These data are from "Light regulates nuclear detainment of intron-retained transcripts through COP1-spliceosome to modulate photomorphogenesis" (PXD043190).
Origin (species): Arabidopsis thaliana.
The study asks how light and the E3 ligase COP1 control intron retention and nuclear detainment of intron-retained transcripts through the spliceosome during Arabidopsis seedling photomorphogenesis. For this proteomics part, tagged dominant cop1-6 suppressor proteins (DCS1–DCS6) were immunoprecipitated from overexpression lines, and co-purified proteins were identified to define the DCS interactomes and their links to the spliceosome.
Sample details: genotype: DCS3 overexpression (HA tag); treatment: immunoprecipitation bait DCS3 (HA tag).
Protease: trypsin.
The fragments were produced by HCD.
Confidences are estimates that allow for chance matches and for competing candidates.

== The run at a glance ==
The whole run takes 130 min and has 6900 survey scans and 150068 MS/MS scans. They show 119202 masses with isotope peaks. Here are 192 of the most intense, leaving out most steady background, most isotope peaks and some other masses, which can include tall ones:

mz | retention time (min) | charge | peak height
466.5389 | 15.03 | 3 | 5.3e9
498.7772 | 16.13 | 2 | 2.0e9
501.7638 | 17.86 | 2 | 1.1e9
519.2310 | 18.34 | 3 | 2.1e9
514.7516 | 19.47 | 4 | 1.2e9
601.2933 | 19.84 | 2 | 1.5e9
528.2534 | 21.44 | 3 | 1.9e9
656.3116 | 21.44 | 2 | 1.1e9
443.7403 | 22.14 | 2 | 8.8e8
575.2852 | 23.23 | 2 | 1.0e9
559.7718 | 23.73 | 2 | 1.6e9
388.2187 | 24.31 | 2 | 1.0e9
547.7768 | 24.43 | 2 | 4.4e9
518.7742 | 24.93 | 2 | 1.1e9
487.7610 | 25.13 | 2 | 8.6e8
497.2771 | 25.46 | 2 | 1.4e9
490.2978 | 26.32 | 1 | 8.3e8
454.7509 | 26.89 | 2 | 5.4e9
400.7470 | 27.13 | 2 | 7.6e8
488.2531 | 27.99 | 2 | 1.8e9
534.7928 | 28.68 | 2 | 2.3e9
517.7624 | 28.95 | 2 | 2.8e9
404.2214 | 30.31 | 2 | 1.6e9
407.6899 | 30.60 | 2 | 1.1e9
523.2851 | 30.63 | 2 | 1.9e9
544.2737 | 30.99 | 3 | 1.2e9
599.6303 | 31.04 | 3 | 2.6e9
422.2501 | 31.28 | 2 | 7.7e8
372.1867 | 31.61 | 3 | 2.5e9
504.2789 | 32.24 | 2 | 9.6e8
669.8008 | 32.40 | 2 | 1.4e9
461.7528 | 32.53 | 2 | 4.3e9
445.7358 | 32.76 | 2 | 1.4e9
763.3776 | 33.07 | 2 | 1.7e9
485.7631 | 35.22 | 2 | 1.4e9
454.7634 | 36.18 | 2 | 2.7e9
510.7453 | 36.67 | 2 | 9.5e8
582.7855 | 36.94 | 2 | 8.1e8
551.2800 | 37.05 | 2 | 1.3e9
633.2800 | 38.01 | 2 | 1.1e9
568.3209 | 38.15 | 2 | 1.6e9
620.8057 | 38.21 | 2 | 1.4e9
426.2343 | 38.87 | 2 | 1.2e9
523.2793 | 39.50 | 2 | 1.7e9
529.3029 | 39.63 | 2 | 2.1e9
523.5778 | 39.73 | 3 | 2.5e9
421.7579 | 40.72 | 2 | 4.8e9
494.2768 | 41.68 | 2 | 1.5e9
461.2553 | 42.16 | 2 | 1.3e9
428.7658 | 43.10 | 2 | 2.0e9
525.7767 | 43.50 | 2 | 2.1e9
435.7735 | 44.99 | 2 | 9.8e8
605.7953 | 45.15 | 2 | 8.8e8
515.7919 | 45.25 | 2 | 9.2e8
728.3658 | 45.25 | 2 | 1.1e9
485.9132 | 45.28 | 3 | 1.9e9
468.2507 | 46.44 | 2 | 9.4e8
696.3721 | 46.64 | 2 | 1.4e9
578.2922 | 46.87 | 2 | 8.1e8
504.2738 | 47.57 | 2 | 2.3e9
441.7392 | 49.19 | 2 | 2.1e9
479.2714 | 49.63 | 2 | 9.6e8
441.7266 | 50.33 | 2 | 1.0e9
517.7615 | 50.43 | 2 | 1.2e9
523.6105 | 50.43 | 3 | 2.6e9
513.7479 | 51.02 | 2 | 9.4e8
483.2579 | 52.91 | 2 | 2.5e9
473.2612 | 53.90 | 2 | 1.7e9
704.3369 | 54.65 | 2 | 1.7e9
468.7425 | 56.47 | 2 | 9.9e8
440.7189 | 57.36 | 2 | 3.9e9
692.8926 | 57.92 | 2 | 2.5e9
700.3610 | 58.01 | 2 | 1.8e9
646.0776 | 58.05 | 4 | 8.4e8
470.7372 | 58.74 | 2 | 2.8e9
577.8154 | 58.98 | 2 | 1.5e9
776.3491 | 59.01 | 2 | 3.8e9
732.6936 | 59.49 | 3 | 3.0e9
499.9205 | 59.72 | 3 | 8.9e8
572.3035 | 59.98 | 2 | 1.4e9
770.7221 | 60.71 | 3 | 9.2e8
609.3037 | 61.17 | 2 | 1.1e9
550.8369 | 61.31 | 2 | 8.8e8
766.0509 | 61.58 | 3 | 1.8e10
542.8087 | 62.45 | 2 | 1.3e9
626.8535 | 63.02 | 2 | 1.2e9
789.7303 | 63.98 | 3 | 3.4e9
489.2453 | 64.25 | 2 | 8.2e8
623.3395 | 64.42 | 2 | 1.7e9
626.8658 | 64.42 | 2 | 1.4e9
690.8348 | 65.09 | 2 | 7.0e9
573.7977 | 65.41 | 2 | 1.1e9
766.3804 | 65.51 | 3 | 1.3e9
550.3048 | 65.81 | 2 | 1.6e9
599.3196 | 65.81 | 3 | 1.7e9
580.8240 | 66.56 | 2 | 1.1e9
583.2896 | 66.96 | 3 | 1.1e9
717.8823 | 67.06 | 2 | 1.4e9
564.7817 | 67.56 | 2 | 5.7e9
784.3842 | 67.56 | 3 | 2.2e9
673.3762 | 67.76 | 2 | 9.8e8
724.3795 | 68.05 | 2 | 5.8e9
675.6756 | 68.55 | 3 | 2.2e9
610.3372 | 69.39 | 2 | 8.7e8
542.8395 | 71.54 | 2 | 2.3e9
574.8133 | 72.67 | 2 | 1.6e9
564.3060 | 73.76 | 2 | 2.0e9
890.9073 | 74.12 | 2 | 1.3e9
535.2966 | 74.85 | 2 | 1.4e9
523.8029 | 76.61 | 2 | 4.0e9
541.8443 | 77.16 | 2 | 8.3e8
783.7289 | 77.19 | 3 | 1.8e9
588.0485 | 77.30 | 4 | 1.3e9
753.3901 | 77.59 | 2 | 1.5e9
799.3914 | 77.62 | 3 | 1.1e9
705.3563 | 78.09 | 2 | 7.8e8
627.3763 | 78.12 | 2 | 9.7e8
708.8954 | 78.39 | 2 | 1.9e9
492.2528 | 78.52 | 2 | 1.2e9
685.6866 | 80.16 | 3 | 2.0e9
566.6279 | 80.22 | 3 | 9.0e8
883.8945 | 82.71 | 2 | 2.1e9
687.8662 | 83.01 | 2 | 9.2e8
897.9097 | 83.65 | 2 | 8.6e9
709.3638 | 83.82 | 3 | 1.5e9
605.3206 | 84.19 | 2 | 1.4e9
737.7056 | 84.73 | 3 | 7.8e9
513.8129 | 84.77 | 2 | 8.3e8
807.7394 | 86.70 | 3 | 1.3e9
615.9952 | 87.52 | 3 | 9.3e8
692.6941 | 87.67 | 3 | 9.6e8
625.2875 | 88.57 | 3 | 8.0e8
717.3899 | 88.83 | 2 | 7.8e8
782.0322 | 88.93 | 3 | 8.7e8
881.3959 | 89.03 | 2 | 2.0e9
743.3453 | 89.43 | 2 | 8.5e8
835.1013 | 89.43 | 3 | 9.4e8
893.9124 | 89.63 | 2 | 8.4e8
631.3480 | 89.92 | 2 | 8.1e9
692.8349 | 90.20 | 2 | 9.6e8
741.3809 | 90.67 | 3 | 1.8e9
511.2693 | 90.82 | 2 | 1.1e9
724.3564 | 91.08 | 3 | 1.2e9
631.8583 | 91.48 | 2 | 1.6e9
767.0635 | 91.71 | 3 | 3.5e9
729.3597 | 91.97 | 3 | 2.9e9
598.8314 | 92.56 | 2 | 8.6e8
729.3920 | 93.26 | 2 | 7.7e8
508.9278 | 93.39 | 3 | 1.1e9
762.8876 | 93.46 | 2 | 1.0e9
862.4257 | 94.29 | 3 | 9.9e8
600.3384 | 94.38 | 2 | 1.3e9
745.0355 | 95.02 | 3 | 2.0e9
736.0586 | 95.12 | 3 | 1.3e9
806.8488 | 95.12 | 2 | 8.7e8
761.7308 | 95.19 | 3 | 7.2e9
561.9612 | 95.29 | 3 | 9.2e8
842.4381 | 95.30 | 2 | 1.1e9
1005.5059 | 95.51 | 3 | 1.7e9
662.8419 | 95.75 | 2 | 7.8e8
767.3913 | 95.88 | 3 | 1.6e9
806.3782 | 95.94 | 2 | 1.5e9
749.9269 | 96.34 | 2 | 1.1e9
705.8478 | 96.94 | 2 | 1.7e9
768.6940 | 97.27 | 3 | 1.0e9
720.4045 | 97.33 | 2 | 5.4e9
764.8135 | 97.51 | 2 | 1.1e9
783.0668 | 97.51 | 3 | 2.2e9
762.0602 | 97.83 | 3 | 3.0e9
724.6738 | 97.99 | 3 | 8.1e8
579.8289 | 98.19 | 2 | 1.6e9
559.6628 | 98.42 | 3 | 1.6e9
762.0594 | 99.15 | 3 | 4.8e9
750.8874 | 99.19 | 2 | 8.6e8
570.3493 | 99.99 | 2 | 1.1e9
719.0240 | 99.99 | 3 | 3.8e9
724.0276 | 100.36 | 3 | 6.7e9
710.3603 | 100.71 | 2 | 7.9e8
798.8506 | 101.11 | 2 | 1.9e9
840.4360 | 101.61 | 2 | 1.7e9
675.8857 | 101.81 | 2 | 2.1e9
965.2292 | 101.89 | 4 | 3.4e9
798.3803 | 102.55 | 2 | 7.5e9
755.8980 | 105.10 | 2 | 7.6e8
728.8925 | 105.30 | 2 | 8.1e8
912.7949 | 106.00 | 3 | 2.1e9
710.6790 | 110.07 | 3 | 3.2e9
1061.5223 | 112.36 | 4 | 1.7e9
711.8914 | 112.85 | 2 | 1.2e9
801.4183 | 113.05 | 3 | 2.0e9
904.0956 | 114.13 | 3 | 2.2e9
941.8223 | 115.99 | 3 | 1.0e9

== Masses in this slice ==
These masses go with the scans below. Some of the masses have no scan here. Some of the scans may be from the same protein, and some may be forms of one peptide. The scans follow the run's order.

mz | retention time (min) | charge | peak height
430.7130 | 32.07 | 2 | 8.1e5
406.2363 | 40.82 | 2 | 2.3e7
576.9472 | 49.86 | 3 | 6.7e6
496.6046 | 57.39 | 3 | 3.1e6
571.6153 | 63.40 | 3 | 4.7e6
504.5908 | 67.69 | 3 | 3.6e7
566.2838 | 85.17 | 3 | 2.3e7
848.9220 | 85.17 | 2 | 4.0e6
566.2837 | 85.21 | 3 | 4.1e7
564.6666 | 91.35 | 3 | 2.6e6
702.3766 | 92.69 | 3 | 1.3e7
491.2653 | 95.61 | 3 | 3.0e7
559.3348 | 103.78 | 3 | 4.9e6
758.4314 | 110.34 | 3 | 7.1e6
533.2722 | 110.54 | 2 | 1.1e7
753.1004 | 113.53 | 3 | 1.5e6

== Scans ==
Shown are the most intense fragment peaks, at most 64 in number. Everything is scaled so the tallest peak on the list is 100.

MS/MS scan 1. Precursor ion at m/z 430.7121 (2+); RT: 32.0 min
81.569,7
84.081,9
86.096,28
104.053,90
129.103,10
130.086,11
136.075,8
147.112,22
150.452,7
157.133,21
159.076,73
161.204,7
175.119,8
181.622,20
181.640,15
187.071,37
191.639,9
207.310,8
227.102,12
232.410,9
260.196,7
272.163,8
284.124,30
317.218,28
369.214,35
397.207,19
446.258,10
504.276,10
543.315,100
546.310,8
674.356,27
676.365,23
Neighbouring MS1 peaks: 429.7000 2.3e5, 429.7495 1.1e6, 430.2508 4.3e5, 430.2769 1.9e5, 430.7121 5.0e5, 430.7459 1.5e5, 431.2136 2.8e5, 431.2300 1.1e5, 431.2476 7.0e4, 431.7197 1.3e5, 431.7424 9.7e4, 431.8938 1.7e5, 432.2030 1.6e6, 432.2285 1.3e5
Best hit: DAMPEGIK (high, 99%)
Interpreted peaks: imm K-NH3 at 84.081, imm L/I at 86.096, imm M at 104.053, y1-H2O at 129.103, y1-NH3 at 130.086, y1 at 147.112, a2 at 159.076, b2 at 187.071, int(PE) at 227.102, y2 at 260.196, y5(2+) at 272.163, int(PEG) at 284.124, y3 at 317.218, int(PEGI) at 397.207, y4 at 446.258, y5 at 543.315, y6 at 674.356

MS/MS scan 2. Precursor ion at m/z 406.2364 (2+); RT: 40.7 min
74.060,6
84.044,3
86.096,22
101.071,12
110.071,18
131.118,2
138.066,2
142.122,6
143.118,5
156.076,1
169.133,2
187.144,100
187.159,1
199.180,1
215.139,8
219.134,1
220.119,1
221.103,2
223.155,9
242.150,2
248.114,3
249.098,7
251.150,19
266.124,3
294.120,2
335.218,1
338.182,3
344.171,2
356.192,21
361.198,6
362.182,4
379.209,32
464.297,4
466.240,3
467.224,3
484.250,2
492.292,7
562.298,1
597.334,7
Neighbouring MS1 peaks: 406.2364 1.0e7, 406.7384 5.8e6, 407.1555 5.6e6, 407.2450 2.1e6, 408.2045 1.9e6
Best hit: TILQHLS (fairly high, 95%)
Interpreted peaks: a1 at 74.060, imm Q-NH3 at 84.044, imm L/I at 86.096, imm Q at 101.071, imm H at 110.071, a2 at 187.144, b2 at 215.139, y2 at 219.134, int(HL-CO) at 223.155, int(LQ) at 242.150, int(HL) at 251.150, int(QH) at 266.124, y3-H2O at 338.182, y3 at 356.192, int(LQH) at 379.209, y4-H2O at 466.240, y4-NH3 at 467.224, y4 at 484.250, int(ILQH) at 492.292, y5 at 597.334

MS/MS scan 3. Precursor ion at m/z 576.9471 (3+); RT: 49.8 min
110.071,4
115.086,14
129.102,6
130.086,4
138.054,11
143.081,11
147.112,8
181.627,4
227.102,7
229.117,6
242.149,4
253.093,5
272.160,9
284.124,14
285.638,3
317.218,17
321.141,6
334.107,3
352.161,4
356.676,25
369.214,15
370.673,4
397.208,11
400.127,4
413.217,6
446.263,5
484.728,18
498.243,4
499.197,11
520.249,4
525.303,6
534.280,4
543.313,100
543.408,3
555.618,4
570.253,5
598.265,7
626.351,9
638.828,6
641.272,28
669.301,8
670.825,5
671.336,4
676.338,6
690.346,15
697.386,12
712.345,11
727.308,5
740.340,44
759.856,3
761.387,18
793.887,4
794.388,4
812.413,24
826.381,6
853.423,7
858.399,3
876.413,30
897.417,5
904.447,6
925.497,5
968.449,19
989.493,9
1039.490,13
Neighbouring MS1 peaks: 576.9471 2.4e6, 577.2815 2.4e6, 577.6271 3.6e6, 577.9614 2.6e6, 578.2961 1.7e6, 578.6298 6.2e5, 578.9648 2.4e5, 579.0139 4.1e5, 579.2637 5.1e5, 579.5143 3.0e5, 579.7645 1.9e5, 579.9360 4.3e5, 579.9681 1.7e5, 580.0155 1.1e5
Compared with scan 1, this peptide measures about 868.41 Da heavier. The peaks in common include that scan's y1, y3, y4, y5 and y5(2+).
Best hit: AAVM[+15.9949]HDVLDAM[+15.9949]PEGIK (high, 99%)
Interpreted peaks: imm H at 110.071, a2 at 115.086, y1-H2O at 129.102, y1-NH3 at 130.086, b2 at 143.081, y1 at 147.112, int(PE) at 227.102, int(LD) at 229.117, b3 at 242.149, int(HD) at 253.093, y5(2+) at 272.160, int(PEG) at 284.124, y3 at 317.218, b6(2+) at 321.141, int(DAM[+15.9949]) at 334.107, int(HDV) at 352.161, b7(2+) at 370.673, int(PEGI) at 397.208, int(M[+15.9949]HD) at 400.127, y4 at 446.263, b9(2+) at 484.728, int(VM[+15.9949]HD) at 499.197, b10(2+) at 520.249, y5-H2O at 525.303, y5 at 543.313, prec-CH4SO(3+) at 555.618, y6-CH4SO at 626.351, y12-CH4SO(2+) at 638.828, b6 at 641.272, y12(2+) at 670.825, b7-CH4SO at 676.338, y6 at 690.346, y7-CH4SO at 697.386, a7 at 712.345, b7 at 740.340, y7 at 761.387, y14(2+) at 793.887, y14(2+) isotope at 794.388, y8-CH4SO at 812.413, b8 at 853.423, y8-H2O at 858.399, y8 at 876.413, b9-CH4SO at 904.447, y9-CH4SO at 925.497, b9 at 968.449, y9 at 989.493, b10 at 1039.490

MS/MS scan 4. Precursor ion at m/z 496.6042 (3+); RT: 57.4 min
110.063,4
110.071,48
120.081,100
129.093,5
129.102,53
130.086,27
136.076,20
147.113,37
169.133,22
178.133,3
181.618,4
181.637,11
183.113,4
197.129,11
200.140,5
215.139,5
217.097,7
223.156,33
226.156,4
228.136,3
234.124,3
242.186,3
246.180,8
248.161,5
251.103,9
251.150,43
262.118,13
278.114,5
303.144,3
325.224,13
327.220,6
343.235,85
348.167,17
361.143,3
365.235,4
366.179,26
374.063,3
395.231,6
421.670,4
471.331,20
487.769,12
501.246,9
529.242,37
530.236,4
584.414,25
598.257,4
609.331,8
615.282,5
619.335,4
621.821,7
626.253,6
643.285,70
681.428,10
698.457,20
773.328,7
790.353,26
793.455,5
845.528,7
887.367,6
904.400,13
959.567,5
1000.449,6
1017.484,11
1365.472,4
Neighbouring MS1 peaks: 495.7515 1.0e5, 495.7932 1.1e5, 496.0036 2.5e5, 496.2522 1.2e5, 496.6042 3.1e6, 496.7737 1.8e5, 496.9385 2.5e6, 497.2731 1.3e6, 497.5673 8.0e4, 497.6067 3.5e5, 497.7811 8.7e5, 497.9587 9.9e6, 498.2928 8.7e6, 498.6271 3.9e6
Best hit: HLDYNFNLKPVK (high, 99%)
Interpreted peaks: imm H at 110.071, imm F at 120.081, y1-H2O at 129.102, y1-NH3 at 130.086, imm Y at 136.076, y1 at 147.113, int(PV-CO) at 169.133, int(PV) at 197.129, int(NL-CO) at 200.140, a2 at 223.156, int(KP) at 226.156, int(NL) at 228.136, int(NF-CO) at 234.124, int(LK) at 242.186, y2 at 246.180, b2 at 251.150, int(NF) at 262.118, int(YN) at 278.114, y3-H2O at 325.224, y3 at 343.235, b3-H2O at 348.167, b3 at 366.179, y4 at 471.331, a4 at 501.246, b4 at 529.242, y5 at 584.414, y10(2+) at 619.335, b10(2+) at 621.821, b5-NH3 at 626.253, b5 at 643.285, y6-NH3 at 681.428, y6 at 698.457, b6-NH3 at 773.328, b6 at 790.353, y7 at 845.528, b7-NH3 at 887.367, b7 at 904.400, y8 at 959.567, b8-NH3 at 1000.449, b8 at 1017.484

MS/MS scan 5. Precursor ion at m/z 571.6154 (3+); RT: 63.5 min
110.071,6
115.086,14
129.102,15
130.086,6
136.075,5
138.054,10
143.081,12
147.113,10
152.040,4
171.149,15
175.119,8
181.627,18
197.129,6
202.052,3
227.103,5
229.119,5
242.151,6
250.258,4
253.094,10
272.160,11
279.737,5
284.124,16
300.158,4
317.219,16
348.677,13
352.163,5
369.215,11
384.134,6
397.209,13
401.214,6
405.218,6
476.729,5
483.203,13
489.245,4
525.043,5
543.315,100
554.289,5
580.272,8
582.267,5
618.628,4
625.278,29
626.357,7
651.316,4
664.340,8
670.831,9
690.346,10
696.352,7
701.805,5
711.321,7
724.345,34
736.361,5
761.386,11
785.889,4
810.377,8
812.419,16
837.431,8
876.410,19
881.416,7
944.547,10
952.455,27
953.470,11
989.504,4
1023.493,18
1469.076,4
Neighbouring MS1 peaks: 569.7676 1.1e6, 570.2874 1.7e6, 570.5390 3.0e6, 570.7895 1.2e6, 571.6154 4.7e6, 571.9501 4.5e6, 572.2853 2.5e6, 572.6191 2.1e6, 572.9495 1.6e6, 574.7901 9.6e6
Relative to scan 3, the neutral mass is about 16.00 Da lighter. The peaks in common include scan 3's y3, y5, y5(2+), y6, y7, y8, y9 and y12(2+). Shifted by that mass, divided by the ion's charge: scan 3's b6 to 625.278, b7 to 724.345, b8 to 837.431, b9 to 952.455, b9(2+) to 476.729.
Best hit: AAVMHDVLDAM[+15.9949]PEGIK (high, 99%)
Interpreted peaks: imm H at 110.071, a2 at 115.086, y1-H2O at 129.102, y1-NH3 at 130.086, b2 at 143.081, y1 at 147.113, int(PE) at 227.103, int(LD) at 229.119, b3 at 242.151, int(HD) at 253.094, y5(2+) at 272.160, int(PEG) at 284.124, int(LDA) at 300.158, y3 at 317.219, int(HDV) at 352.163, int(MHD) at 384.134, int(PEGI) at 397.209, b9(2+) at 476.729, int(VMHD) at 483.203, y5 at 543.315, b6 at 625.278, y12(2+) at 670.831, y6 at 690.346, a7 at 696.352, b7 at 724.345, y7 at 761.386, y14(2+) at 785.889, y8-CH4SO at 812.419, b8 at 837.431, y8 at 876.410, b9 at 952.455, y9 at 989.504, b10 at 1023.493

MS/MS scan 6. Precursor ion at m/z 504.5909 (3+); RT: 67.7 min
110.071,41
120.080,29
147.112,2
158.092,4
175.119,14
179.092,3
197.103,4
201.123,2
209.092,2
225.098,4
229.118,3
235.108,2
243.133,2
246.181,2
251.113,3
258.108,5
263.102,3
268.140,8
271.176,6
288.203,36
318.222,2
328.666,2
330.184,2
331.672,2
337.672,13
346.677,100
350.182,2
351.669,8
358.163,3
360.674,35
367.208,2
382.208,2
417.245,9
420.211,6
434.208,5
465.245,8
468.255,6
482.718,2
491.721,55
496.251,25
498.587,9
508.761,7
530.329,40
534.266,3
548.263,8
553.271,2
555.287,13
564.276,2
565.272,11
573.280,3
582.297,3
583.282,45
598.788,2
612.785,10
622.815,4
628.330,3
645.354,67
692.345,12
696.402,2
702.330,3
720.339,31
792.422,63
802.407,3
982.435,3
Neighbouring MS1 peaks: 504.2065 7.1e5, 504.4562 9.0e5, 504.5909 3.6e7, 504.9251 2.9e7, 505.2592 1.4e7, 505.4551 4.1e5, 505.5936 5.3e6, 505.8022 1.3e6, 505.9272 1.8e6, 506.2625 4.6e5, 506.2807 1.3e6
Best hit: [-17.0265]-QRVESHFDLELR (high, 99%)
Interpreted peaks: imm H at 110.071, imm F at 120.080, y1-NH3 at 158.092, y1 at 175.119, int(SH-CO) at 197.103, int(VE-CO) at 201.123, int(SH) at 225.098, int(VE) at 229.118, int(FD-CO) at 235.108, int(LE) at 243.133, b2-NH3 at 251.113, int(FD) at 263.102, b2 at 268.140, y2-NH3 at 271.176, y2 at 288.203, b3-NH3 at 350.182, b6-H2O(2+) at 351.669, b6(2+) at 360.674, b3 at 367.208, y3 at 417.245, b7(2+) at 434.208, y7(2+) at 465.245, a4 at 468.255, b8-H2O(2+) at 482.718, b8(2+) at 491.721, b4 at 496.251, prec-H2O(3+) at 498.587, y8(2+) at 508.761, y4 at 530.329, b9(2+) at 548.263, a5 at 555.287, y9-H2O(2+) at 564.276, b5-H2O at 565.272, y9(2+) at 573.280, b5 at 583.282, b10(2+) at 612.785, y10(2+) at 622.815, y5-NH3 at 628.330, y5 at 645.354, a6 at 692.345, b6-H2O at 702.330, b6 at 720.339, y6 at 792.422, b8 at 982.435

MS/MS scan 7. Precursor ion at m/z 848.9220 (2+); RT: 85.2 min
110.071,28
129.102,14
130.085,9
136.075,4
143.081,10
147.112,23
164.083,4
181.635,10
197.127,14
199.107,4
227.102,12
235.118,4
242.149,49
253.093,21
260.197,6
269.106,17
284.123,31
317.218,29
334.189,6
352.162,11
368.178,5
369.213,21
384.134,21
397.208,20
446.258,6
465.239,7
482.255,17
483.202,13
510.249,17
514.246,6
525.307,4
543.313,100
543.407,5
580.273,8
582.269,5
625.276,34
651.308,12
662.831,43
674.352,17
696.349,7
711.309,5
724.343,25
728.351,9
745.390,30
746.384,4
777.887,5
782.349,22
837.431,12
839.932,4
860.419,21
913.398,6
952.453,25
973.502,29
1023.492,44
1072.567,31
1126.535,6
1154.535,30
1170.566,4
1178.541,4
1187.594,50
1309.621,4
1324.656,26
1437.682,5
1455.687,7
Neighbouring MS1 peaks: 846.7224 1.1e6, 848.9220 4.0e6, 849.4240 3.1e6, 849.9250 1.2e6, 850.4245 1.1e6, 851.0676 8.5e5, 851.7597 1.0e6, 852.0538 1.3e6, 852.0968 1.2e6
Against scan 5, the neutral mass is about 15.99 Da lighter. The peaks in common include that scan's b6, b7, b8, b9, b10, y1, y3 and y5. Moved by the same mass, divided by the ion's charge: that scan's y6 to 674.352, y7 to 745.390, y8 to 860.419, y9 to 973.502, y12(2+) to 662.831.
Best hit: AAVMHDVLDAMPEGIK (high, 99%)
Interpreted peaks: imm H at 110.071, y1-H2O at 129.102, y1-NH3 at 130.085, b2 at 143.081, y1 at 147.112, int(PE-CO) at 199.107, int(PE) at 227.102, b3 at 242.149, int(HD) at 253.093, y2 at 260.197, int(MH) at 269.106, int(PEG) at 284.123, y3 at 317.218, int(HDV) at 352.162, int(MHD) at 384.134, int(PEGI) at 397.208, y4 at 446.258, a5 at 482.255, int(VMHD) at 483.202, b5 at 510.249, y5-H2O at 525.307, y5 at 543.313, b6 at 625.276, y12(2+) at 662.831, y6 at 674.352, a7 at 696.349, b7 at 724.343, y13(2+) at 728.351, y7 at 745.390, y14(2+) at 777.887, b8 at 837.431, y8 at 860.419, b9 at 952.453, y9 at 973.502, b10 at 1023.492, y10 at 1072.567, a11 at 1126.535, b11 at 1154.535, y11-NH3 at 1170.566, y11 at 1187.594, y12 at 1324.656, y13-H2O at 1437.682, y13 at 1455.687

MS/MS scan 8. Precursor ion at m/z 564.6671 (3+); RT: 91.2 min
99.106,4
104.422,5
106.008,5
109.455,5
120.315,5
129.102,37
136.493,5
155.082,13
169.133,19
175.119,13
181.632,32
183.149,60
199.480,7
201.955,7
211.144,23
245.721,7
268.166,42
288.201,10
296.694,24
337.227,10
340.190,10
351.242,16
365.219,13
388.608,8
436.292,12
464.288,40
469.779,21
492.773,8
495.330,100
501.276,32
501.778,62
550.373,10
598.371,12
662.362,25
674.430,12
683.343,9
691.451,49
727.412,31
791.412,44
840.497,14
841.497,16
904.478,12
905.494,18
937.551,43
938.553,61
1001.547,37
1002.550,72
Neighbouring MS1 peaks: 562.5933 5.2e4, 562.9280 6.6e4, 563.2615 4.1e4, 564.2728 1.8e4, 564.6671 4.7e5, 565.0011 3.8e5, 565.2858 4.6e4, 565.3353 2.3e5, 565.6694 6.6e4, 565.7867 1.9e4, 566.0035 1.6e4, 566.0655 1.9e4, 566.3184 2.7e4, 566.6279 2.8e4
Best hit: KVPGLPVPIENM[+15.9949]ILR (high, 99%)
Interpreted peaks: y1 at 175.119, b2-NH3 at 211.144, int(PGL) at 268.166, y2 at 288.201, b6(2+) at 296.694, b7-H2O(2+) at 337.227, int(PIE) at 340.190, b4-NH3 at 365.219, int(PGLPV) at 464.288, b5 at 495.330, y8(2+) at 501.276, y5-CH4SO at 598.371, y5 at 662.362, b7-NH3 at 674.430, b7 at 691.451, y6-CH4SO at 727.412, y6 at 791.412, y7-CH4SO at 840.497, y8-CH4SO at 937.551, y8 at 1001.547

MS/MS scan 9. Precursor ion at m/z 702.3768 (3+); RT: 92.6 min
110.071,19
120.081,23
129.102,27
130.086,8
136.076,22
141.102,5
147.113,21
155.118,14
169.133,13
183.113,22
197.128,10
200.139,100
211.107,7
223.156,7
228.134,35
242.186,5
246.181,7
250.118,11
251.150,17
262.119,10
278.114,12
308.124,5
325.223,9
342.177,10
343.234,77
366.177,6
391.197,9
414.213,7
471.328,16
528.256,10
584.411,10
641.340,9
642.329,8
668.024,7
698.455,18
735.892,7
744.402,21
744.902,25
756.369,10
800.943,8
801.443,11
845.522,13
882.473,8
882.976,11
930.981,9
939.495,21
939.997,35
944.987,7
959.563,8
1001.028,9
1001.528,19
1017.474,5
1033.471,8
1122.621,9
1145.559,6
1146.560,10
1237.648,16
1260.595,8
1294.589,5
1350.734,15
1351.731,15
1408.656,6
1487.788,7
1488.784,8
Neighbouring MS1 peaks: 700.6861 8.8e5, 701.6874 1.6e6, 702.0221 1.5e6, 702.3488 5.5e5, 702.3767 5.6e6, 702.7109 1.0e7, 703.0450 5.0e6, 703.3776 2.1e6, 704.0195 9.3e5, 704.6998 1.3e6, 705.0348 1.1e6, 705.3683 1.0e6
Against scan 4, this peptide measures about 617.32 Da heavier. The peaks in common include scan 4's y1, y2, y3, y4, y5, y6, y7 and y8. Shifted by that mass: scan 4's b4 to 1146.560 (b9 here), b5 to 1260.595 (b10 here).
Best hit: NLNYLHLDYNFNLKPVK (high, 99%)
Interpreted peaks: imm H at 110.071, imm F at 120.081, y1-H2O at 129.102, y1-NH3 at 130.086, imm Y at 136.076, y1 at 147.113, int(PV-CO) at 169.133, int(PV) at 197.128, a2 at 200.139, b2-NH3 at 211.107, int(LH-CO) at 223.156, b2 at 228.134, int(LK) at 242.186, y2 at 246.181, int(NY-CO) at 250.118, int(LH) at 251.150, int(NF) at 262.119, int(NY) at 278.114, y3-H2O at 325.223, b3 at 342.177, y3 at 343.234, int(HLD) at 366.177, int(LNY) at 391.197, int(YLH) at 414.213, y4 at 471.328, int(NYLH) at 528.256, y5 at 584.411, y6 at 698.455, y12-NH3(2+) at 735.892, y12(2+) at 744.402, y12(2+) isotope at 744.902, y13(2+) at 800.943, y13(2+) isotope at 801.443, y7 at 845.522, y14(2+) at 882.473, y14(2+) isotope at 882.976, y15-NH3(2+) at 930.981, y15(2+) at 939.495, y15(2+) isotope at 939.997, y8 at 959.563, y9 at 1122.621, b9 at 1146.560, y10 at 1237.648, b10 at 1260.595, y11 at 1350.734, y11 isotope at 1351.731, y12 at 1487.788, y12 isotope at 1488.784

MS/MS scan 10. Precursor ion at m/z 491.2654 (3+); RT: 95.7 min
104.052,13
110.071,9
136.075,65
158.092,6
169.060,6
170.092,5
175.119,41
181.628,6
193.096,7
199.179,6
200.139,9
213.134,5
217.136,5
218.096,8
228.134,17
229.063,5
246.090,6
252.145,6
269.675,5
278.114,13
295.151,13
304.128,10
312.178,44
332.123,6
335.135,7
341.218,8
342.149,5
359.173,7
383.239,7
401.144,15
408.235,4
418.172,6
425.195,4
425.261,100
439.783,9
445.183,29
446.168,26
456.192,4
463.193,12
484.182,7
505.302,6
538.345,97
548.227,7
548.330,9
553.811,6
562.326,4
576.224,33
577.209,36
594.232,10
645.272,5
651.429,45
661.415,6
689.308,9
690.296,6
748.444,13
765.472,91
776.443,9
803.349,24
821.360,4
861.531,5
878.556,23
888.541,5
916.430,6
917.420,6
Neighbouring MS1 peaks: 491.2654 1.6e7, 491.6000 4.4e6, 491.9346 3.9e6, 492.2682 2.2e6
Best hit: QGYNMLNLLIHR (high, 99%)
Interpreted peaks: imm M at 104.052, imm H at 110.071, imm Y at 136.075, a2 at 158.092, b2-NH3 at 169.060, y1 at 175.119, int(LN-CO) at 200.139, y3(2+) at 213.134, int(NM-CO) at 218.096, int(LN) at 228.134, int(NM) at 246.090, y4(2+) at 269.675, int(YN) at 278.114, y2-NH3 at 295.151, y2 at 312.178, b3-NH3 at 332.123, int(GYN) at 335.135, int(LNL) at 341.218, int(NML) at 359.173, y6(2+) at 383.239, y3-NH3 at 408.235, y3 at 425.261, y7(2+) at 439.783, b4-H2O at 445.183, b4-NH3 at 446.168, b4 at 463.193, y8(2+) at 505.302, y4 at 538.345, y9-NH3(2+) at 553.811, y9(2+) at 562.326, b5-H2O at 576.224, b5-NH3 at 577.209, b5 at 594.232, y5 at 651.429, b6-H2O at 689.308, b6-NH3 at 690.296, y6-NH3 at 748.444, y6 at 765.472, b7-H2O at 803.349, b7 at 821.360, y7-NH3 at 861.531, y7 at 878.556, b8-H2O at 916.430, b8-NH3 at 917.420

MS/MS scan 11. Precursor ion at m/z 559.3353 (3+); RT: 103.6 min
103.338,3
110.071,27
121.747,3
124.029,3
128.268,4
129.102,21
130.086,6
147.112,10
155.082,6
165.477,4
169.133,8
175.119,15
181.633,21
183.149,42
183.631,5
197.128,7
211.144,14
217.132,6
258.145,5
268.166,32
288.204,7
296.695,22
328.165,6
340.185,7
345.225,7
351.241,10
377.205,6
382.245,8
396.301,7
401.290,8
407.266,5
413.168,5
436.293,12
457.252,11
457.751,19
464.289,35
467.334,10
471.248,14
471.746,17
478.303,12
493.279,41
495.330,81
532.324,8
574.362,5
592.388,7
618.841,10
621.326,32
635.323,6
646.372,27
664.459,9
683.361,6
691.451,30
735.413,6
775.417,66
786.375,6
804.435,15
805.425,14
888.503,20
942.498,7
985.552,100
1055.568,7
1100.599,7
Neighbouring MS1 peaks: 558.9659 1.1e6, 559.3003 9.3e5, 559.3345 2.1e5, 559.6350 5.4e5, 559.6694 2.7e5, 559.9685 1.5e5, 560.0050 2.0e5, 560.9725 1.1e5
Against scan 8, the neutral mass is about 16.00 Da lighter. Recurring here: scan 8's b5, b6(2+), b7, y1 and y2. Moved by the same mass, divided by the ion's charge: that scan's y5 to 646.372, y6 to 775.417, y8 to 985.552, y8(2+) to 493.279.
Best hit: KVPGLPVPIENMILR (high, 99%)
Interpreted peaks: int(PG) at 155.082, int(VP-CO) at 169.133, y1 at 175.119, int(VP) at 197.128, b2-NH3 at 211.144, int(PGL) at 268.166, y2 at 288.204, b6(2+) at 296.695, int(PIE) at 340.185, b4 at 382.245, y3 at 401.290, int(LPVP) at 407.266, int(PGLPV) at 464.289, a5 at 467.334, b5-NH3 at 478.303, y8(2+) at 493.279, b5 at 495.330, y4 at 532.324, b6 at 592.388, y5 at 646.372, b7 at 691.451, y6 at 775.417, y7 at 888.503, y8 at 985.552

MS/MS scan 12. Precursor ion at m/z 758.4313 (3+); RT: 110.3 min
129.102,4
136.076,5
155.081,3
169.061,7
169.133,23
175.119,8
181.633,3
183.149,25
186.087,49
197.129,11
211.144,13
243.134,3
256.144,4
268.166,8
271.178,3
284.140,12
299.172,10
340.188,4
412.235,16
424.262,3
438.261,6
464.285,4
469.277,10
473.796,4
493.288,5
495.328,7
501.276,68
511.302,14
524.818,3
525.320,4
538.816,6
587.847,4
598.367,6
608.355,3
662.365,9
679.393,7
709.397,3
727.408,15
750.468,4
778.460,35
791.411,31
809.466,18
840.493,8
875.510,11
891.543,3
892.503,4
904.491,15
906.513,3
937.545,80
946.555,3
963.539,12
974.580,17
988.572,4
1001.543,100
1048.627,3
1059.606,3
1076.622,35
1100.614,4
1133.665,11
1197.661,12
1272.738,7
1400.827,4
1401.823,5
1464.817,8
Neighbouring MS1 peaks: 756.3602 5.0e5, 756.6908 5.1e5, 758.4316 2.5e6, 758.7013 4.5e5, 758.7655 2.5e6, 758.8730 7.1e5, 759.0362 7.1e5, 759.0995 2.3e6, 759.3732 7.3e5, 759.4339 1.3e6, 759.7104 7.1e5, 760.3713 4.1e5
Relative to scan 8, the neutral mass is about 581.29 Da heavier. Recurring here: that scan's y1, y5, y6, y8 and y8(2+). Shifted by that mass: scan 8's b5 to 1076.622 (b10 here), b7 to 1272.738 (b12 here).
Best hit: ANIPWKVPGLPVPIENM[+15.9949]ILR (high, 99%)
Interpreted peaks: int(PG) at 155.081, b2-NH3 at 169.061, int(VP-CO) at 169.133, y1 at 175.119, int(IP-CO) at 183.149, b2 at 186.087, int(VP) at 197.129, int(IP) at 211.144, int(IE) at 243.134, int(PW-CO) at 256.144, int(PGL) at 268.166, a3 at 271.178, int(PW) at 284.140, b3 at 299.172, int(PIE) at 340.188, int(PWK) at 412.235, int(PGLPV) at 464.285, y8-CH4SO(2+) at 469.277, y8(2+) at 501.276, int(PWKV) at 511.302, int(IPWK) at 525.320, b10(2+) at 538.816, y5-CH4SO at 598.367, int(PWKVP) at 608.355, y5 at 662.365, y6-CH4SO at 727.408, y6 at 791.411, b7 at 809.466, y7-CH4SO at 840.493, y7 at 904.491, b8 at 906.513, y8-CH4SO at 937.545, b9 at 963.539, y8 at 1001.543, a10 at 1048.627, b10-NH3 at 1059.606, b10 at 1076.622, y9 at 1100.614, y10-CH4SO at 1133.665, y10 at 1197.661, b12 at 1272.738, y13-CH4SO at 1400.827, y13-CH4SO isotope at 1401.823, y13 at 1464.817

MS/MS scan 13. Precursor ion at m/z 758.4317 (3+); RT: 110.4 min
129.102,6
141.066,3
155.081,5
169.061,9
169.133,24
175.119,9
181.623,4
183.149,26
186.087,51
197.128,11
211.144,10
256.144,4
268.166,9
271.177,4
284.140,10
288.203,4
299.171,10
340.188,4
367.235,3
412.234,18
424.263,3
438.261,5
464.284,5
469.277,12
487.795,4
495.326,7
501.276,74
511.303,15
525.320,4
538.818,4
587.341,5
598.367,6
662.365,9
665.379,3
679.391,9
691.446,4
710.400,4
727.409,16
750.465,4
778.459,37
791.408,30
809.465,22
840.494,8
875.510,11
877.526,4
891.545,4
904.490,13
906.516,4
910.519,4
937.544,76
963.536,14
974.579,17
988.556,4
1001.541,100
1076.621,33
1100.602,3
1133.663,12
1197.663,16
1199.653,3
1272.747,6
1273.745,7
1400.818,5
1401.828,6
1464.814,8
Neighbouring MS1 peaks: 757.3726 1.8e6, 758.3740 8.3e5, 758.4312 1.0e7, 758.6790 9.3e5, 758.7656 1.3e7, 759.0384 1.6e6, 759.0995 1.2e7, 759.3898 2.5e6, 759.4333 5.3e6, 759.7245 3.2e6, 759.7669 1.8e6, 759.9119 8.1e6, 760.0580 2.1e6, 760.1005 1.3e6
Same precursor as scan 12 and at about the same time. Recurring here: scan 12's y5, y6, y7, y8, y8(2+), y9, y10 and y13.
Best hit: ANIPWKVPGLPVPIENM[+15.9949]ILR (high, 99%)
Interpreted peaks: int(PG) at 155.081, b2-NH3 at 169.061, int(VP-CO) at 169.133, y1 at 175.119, int(IP-CO) at 183.149, b2 at 186.087, int(VP) at 197.128, int(IP) at 211.144, int(PW-CO) at 256.144, int(PGL) at 268.166, a3 at 271.177, int(PW) at 284.140, y2 at 288.203, b3 at 299.171, int(PIE) at 340.188, int(VPGL) at 367.235, int(PWK) at 412.234, int(PGLPV) at 464.284, y8-CH4SO(2+) at 469.277, y8(2+) at 501.276, int(PWKV) at 511.303, int(IPWK) at 525.320, b10(2+) at 538.818, b11(2+) at 587.341, y5-CH4SO at 598.367, y5 at 662.365, int(PWKVPG) at 665.379, b6 at 710.400, y6-CH4SO at 727.409, y6 at 791.408, b7 at 809.465, y7-CH4SO at 840.494, y7 at 904.490, b8 at 906.516, y8-CH4SO at 937.544, b9 at 963.536, y8 at 1001.541, b10 at 1076.621, y9 at 1100.602, y10-CH4SO at 1133.663, y10 at 1197.663, b12 at 1272.747, b12 isotope at 1273.745, y13-CH4SO at 1400.818, y13-CH4SO isotope at 1401.828, y13 at 1464.814

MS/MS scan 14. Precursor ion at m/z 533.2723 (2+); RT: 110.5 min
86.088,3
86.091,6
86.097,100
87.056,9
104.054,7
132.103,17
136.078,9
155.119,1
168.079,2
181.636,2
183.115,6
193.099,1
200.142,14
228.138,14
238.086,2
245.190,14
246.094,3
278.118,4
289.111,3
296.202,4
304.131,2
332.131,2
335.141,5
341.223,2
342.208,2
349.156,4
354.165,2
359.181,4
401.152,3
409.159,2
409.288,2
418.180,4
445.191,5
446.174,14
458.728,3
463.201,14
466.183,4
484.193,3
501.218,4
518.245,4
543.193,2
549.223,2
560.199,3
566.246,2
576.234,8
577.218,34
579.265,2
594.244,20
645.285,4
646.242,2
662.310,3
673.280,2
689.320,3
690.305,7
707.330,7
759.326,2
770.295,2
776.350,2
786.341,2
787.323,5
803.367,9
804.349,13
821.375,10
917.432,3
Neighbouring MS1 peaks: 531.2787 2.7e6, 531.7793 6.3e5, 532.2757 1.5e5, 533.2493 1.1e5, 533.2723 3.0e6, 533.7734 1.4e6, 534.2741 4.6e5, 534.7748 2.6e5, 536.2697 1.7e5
Compared with scan 10, this peptide measures about 406.24 Da lighter. Recurring here: that scan's b4, b5 and b7. Moved by the same mass: that scan's y4 to 132.103 (y1 here), y5 to 245.190 (y2 here).
Best hit: QGYNMLNLL (high, 99%)
Interpreted peaks: imm L/I at 86.097, imm N at 87.056, imm M at 104.054, y1 at 132.103, imm Y at 136.078, b2-H2O at 168.079, int(LN-CO) at 200.142, int(LN) at 228.138, y2 at 245.190, int(NM) at 246.094, int(YN) at 278.118, b3-NH3 at 332.131, int(GYN) at 335.141, y3-H2O at 341.223, y3-NH3 at 342.208, b3 at 349.156, int(NML) at 359.181, int(YNM) at 409.159, b4-H2O at 445.191, b4-NH3 at 446.174, b4 at 463.201, int(GYNM) at 466.183, a5 at 566.246, b5-H2O at 576.234, b5-NH3 at 577.218, b5 at 594.244, b6-H2O at 689.320, b6-NH3 at 690.305, b6 at 707.330, b7-H2O at 803.367, b7-NH3 at 804.349, b7 at 821.375, b8-NH3 at 917.432

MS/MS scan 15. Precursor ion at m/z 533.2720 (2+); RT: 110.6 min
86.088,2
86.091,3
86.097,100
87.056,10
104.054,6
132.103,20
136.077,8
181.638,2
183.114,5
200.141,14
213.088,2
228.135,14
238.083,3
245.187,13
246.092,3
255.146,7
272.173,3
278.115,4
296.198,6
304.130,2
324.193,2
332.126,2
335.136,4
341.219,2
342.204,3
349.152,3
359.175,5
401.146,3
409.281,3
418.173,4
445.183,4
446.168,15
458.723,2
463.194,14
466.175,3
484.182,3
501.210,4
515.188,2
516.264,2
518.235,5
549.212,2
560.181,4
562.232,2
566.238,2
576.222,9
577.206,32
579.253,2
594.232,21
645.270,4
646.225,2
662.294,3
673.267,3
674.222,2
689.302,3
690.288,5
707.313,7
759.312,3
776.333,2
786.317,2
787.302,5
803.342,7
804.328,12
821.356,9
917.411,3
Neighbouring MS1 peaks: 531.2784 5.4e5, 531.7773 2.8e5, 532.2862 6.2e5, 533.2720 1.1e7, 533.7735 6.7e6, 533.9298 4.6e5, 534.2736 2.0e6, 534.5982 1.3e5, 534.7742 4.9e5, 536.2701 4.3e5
Same precursor as scan 14 and at about the same time. Recurring here: scan 14's b3, b4, b5, b6, y1 and y2.
Best hit: QGYNMLNLL (high, 99%)
Interpreted peaks: imm L/I at 86.097, imm N at 87.056, imm M at 104.054, y1 at 132.103, imm Y at 136.077, int(LN-CO) at 200.141, int(LN) at 228.135, y2 at 245.187, int(NM) at 246.092, int(YN) at 278.115, b3-NH3 at 332.126, int(GYN) at 335.136, y3-H2O at 341.219, y3-NH3 at 342.204, b3 at 349.152, int(NML) at 359.175, b4-H2O at 445.183, b4-NH3 at 446.168, b4 at 463.194, int(GYNM) at 466.175, a5 at 566.238, b5-H2O at 576.222, b5-NH3 at 577.206, b5 at 594.232, b6-H2O at 689.302, b6-NH3 at 690.288, b6 at 707.313, b7-H2O at 803.342, b7-NH3 at 804.328, b7 at 821.356, b8-NH3 at 917.411

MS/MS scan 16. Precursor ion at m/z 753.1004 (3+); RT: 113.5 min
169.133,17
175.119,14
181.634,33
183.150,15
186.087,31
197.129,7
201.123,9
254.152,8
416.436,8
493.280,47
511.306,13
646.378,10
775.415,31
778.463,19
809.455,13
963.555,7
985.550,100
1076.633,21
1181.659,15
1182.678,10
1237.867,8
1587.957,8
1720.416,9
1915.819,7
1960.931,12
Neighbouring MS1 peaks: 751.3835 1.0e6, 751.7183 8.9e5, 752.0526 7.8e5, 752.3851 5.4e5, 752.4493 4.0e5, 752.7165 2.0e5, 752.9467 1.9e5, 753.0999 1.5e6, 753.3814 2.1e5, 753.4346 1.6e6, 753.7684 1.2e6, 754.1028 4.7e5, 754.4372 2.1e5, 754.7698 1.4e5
Against scan 12, this peptide measures about 15.99 Da lighter. The peaks in common include scan 12's b2, b7, b9, b10 and y1. Shifted by that mass, divided by the ion's charge: scan 12's y5 to 646.378, y6 to 775.415, y8 to 985.550, y8(2+) to 493.280, y10 to 1181.659.
Best hit: ANIPWKVPGLPVPIENMILR (fairly high, 90%)
Interpreted peaks: int(VP-CO) at 169.133, y1 at 175.119, b2 at 186.087, int(VP) at 197.129, int(VPG) at 254.152, y8(2+) at 493.280, int(PWKV) at 511.306, y5 at 646.378, y6 at 775.415, b7 at 809.455, b9 at 963.555, y8 at 985.550, b10 at 1076.633, y10 at 1181.659

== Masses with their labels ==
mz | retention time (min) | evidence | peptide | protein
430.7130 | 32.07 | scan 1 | DAMPEGIK | PRP8A (or a close relative)
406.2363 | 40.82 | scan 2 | TILQHLS | PRP8A (or a close relative)
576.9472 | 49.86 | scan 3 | AAVM[+15.9949]HDVLDAM[+15.9949]PEGIK | PRP8A
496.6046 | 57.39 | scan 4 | HLDYNFNLKPVK | PRP8A (or a close relative)
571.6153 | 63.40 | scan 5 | AAVMHDVLDAM[+15.9949]PEGIK | PRP8A
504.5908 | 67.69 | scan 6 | [-17.0265]-QRVESHFDLELR | PRP8A (or a close relative)
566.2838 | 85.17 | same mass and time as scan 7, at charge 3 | AAVMHDVLDAMPEGIK | PRP8A
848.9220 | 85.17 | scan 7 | AAVMHDVLDAMPEGIK | PRP8A
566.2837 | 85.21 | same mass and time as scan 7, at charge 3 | AAVMHDVLDAMPEGIK | PRP8A
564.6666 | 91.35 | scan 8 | KVPGLPVPIENM[+15.9949]ILR | PRP8A
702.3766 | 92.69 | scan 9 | NLNYLHLDYNFNLKPVK | PRP8A (or a close relative)
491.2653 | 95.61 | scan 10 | QGYNMLNLLIHR | PRP8A (or a close relative)
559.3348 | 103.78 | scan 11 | KVPGLPVPIENMILR | PRP8A
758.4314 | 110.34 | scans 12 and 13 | ANIPWKVPGLPVPIENM[+15.9949]ILR | PRP8A
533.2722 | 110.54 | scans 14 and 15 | QGYNMLNLL | PRP8A (or a close relative)
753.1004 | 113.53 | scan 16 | ANIPWKVPGLPVPIENMILR | PRP8A

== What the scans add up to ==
- Scans 1, 2, 3, 4, 5, 6, 7, 8, 9, 10, 11, 12, 13, 14, 15 and 16: 10 peptides of Pre-mRNA-processing-splicing factor 8A (PRP8A, Q9SSD2). These scans cover residues 522-533, 535-551, 698-725, 731-737 and 745-764 of its 2359 residues. 7 of the peptides could also come from a close relative.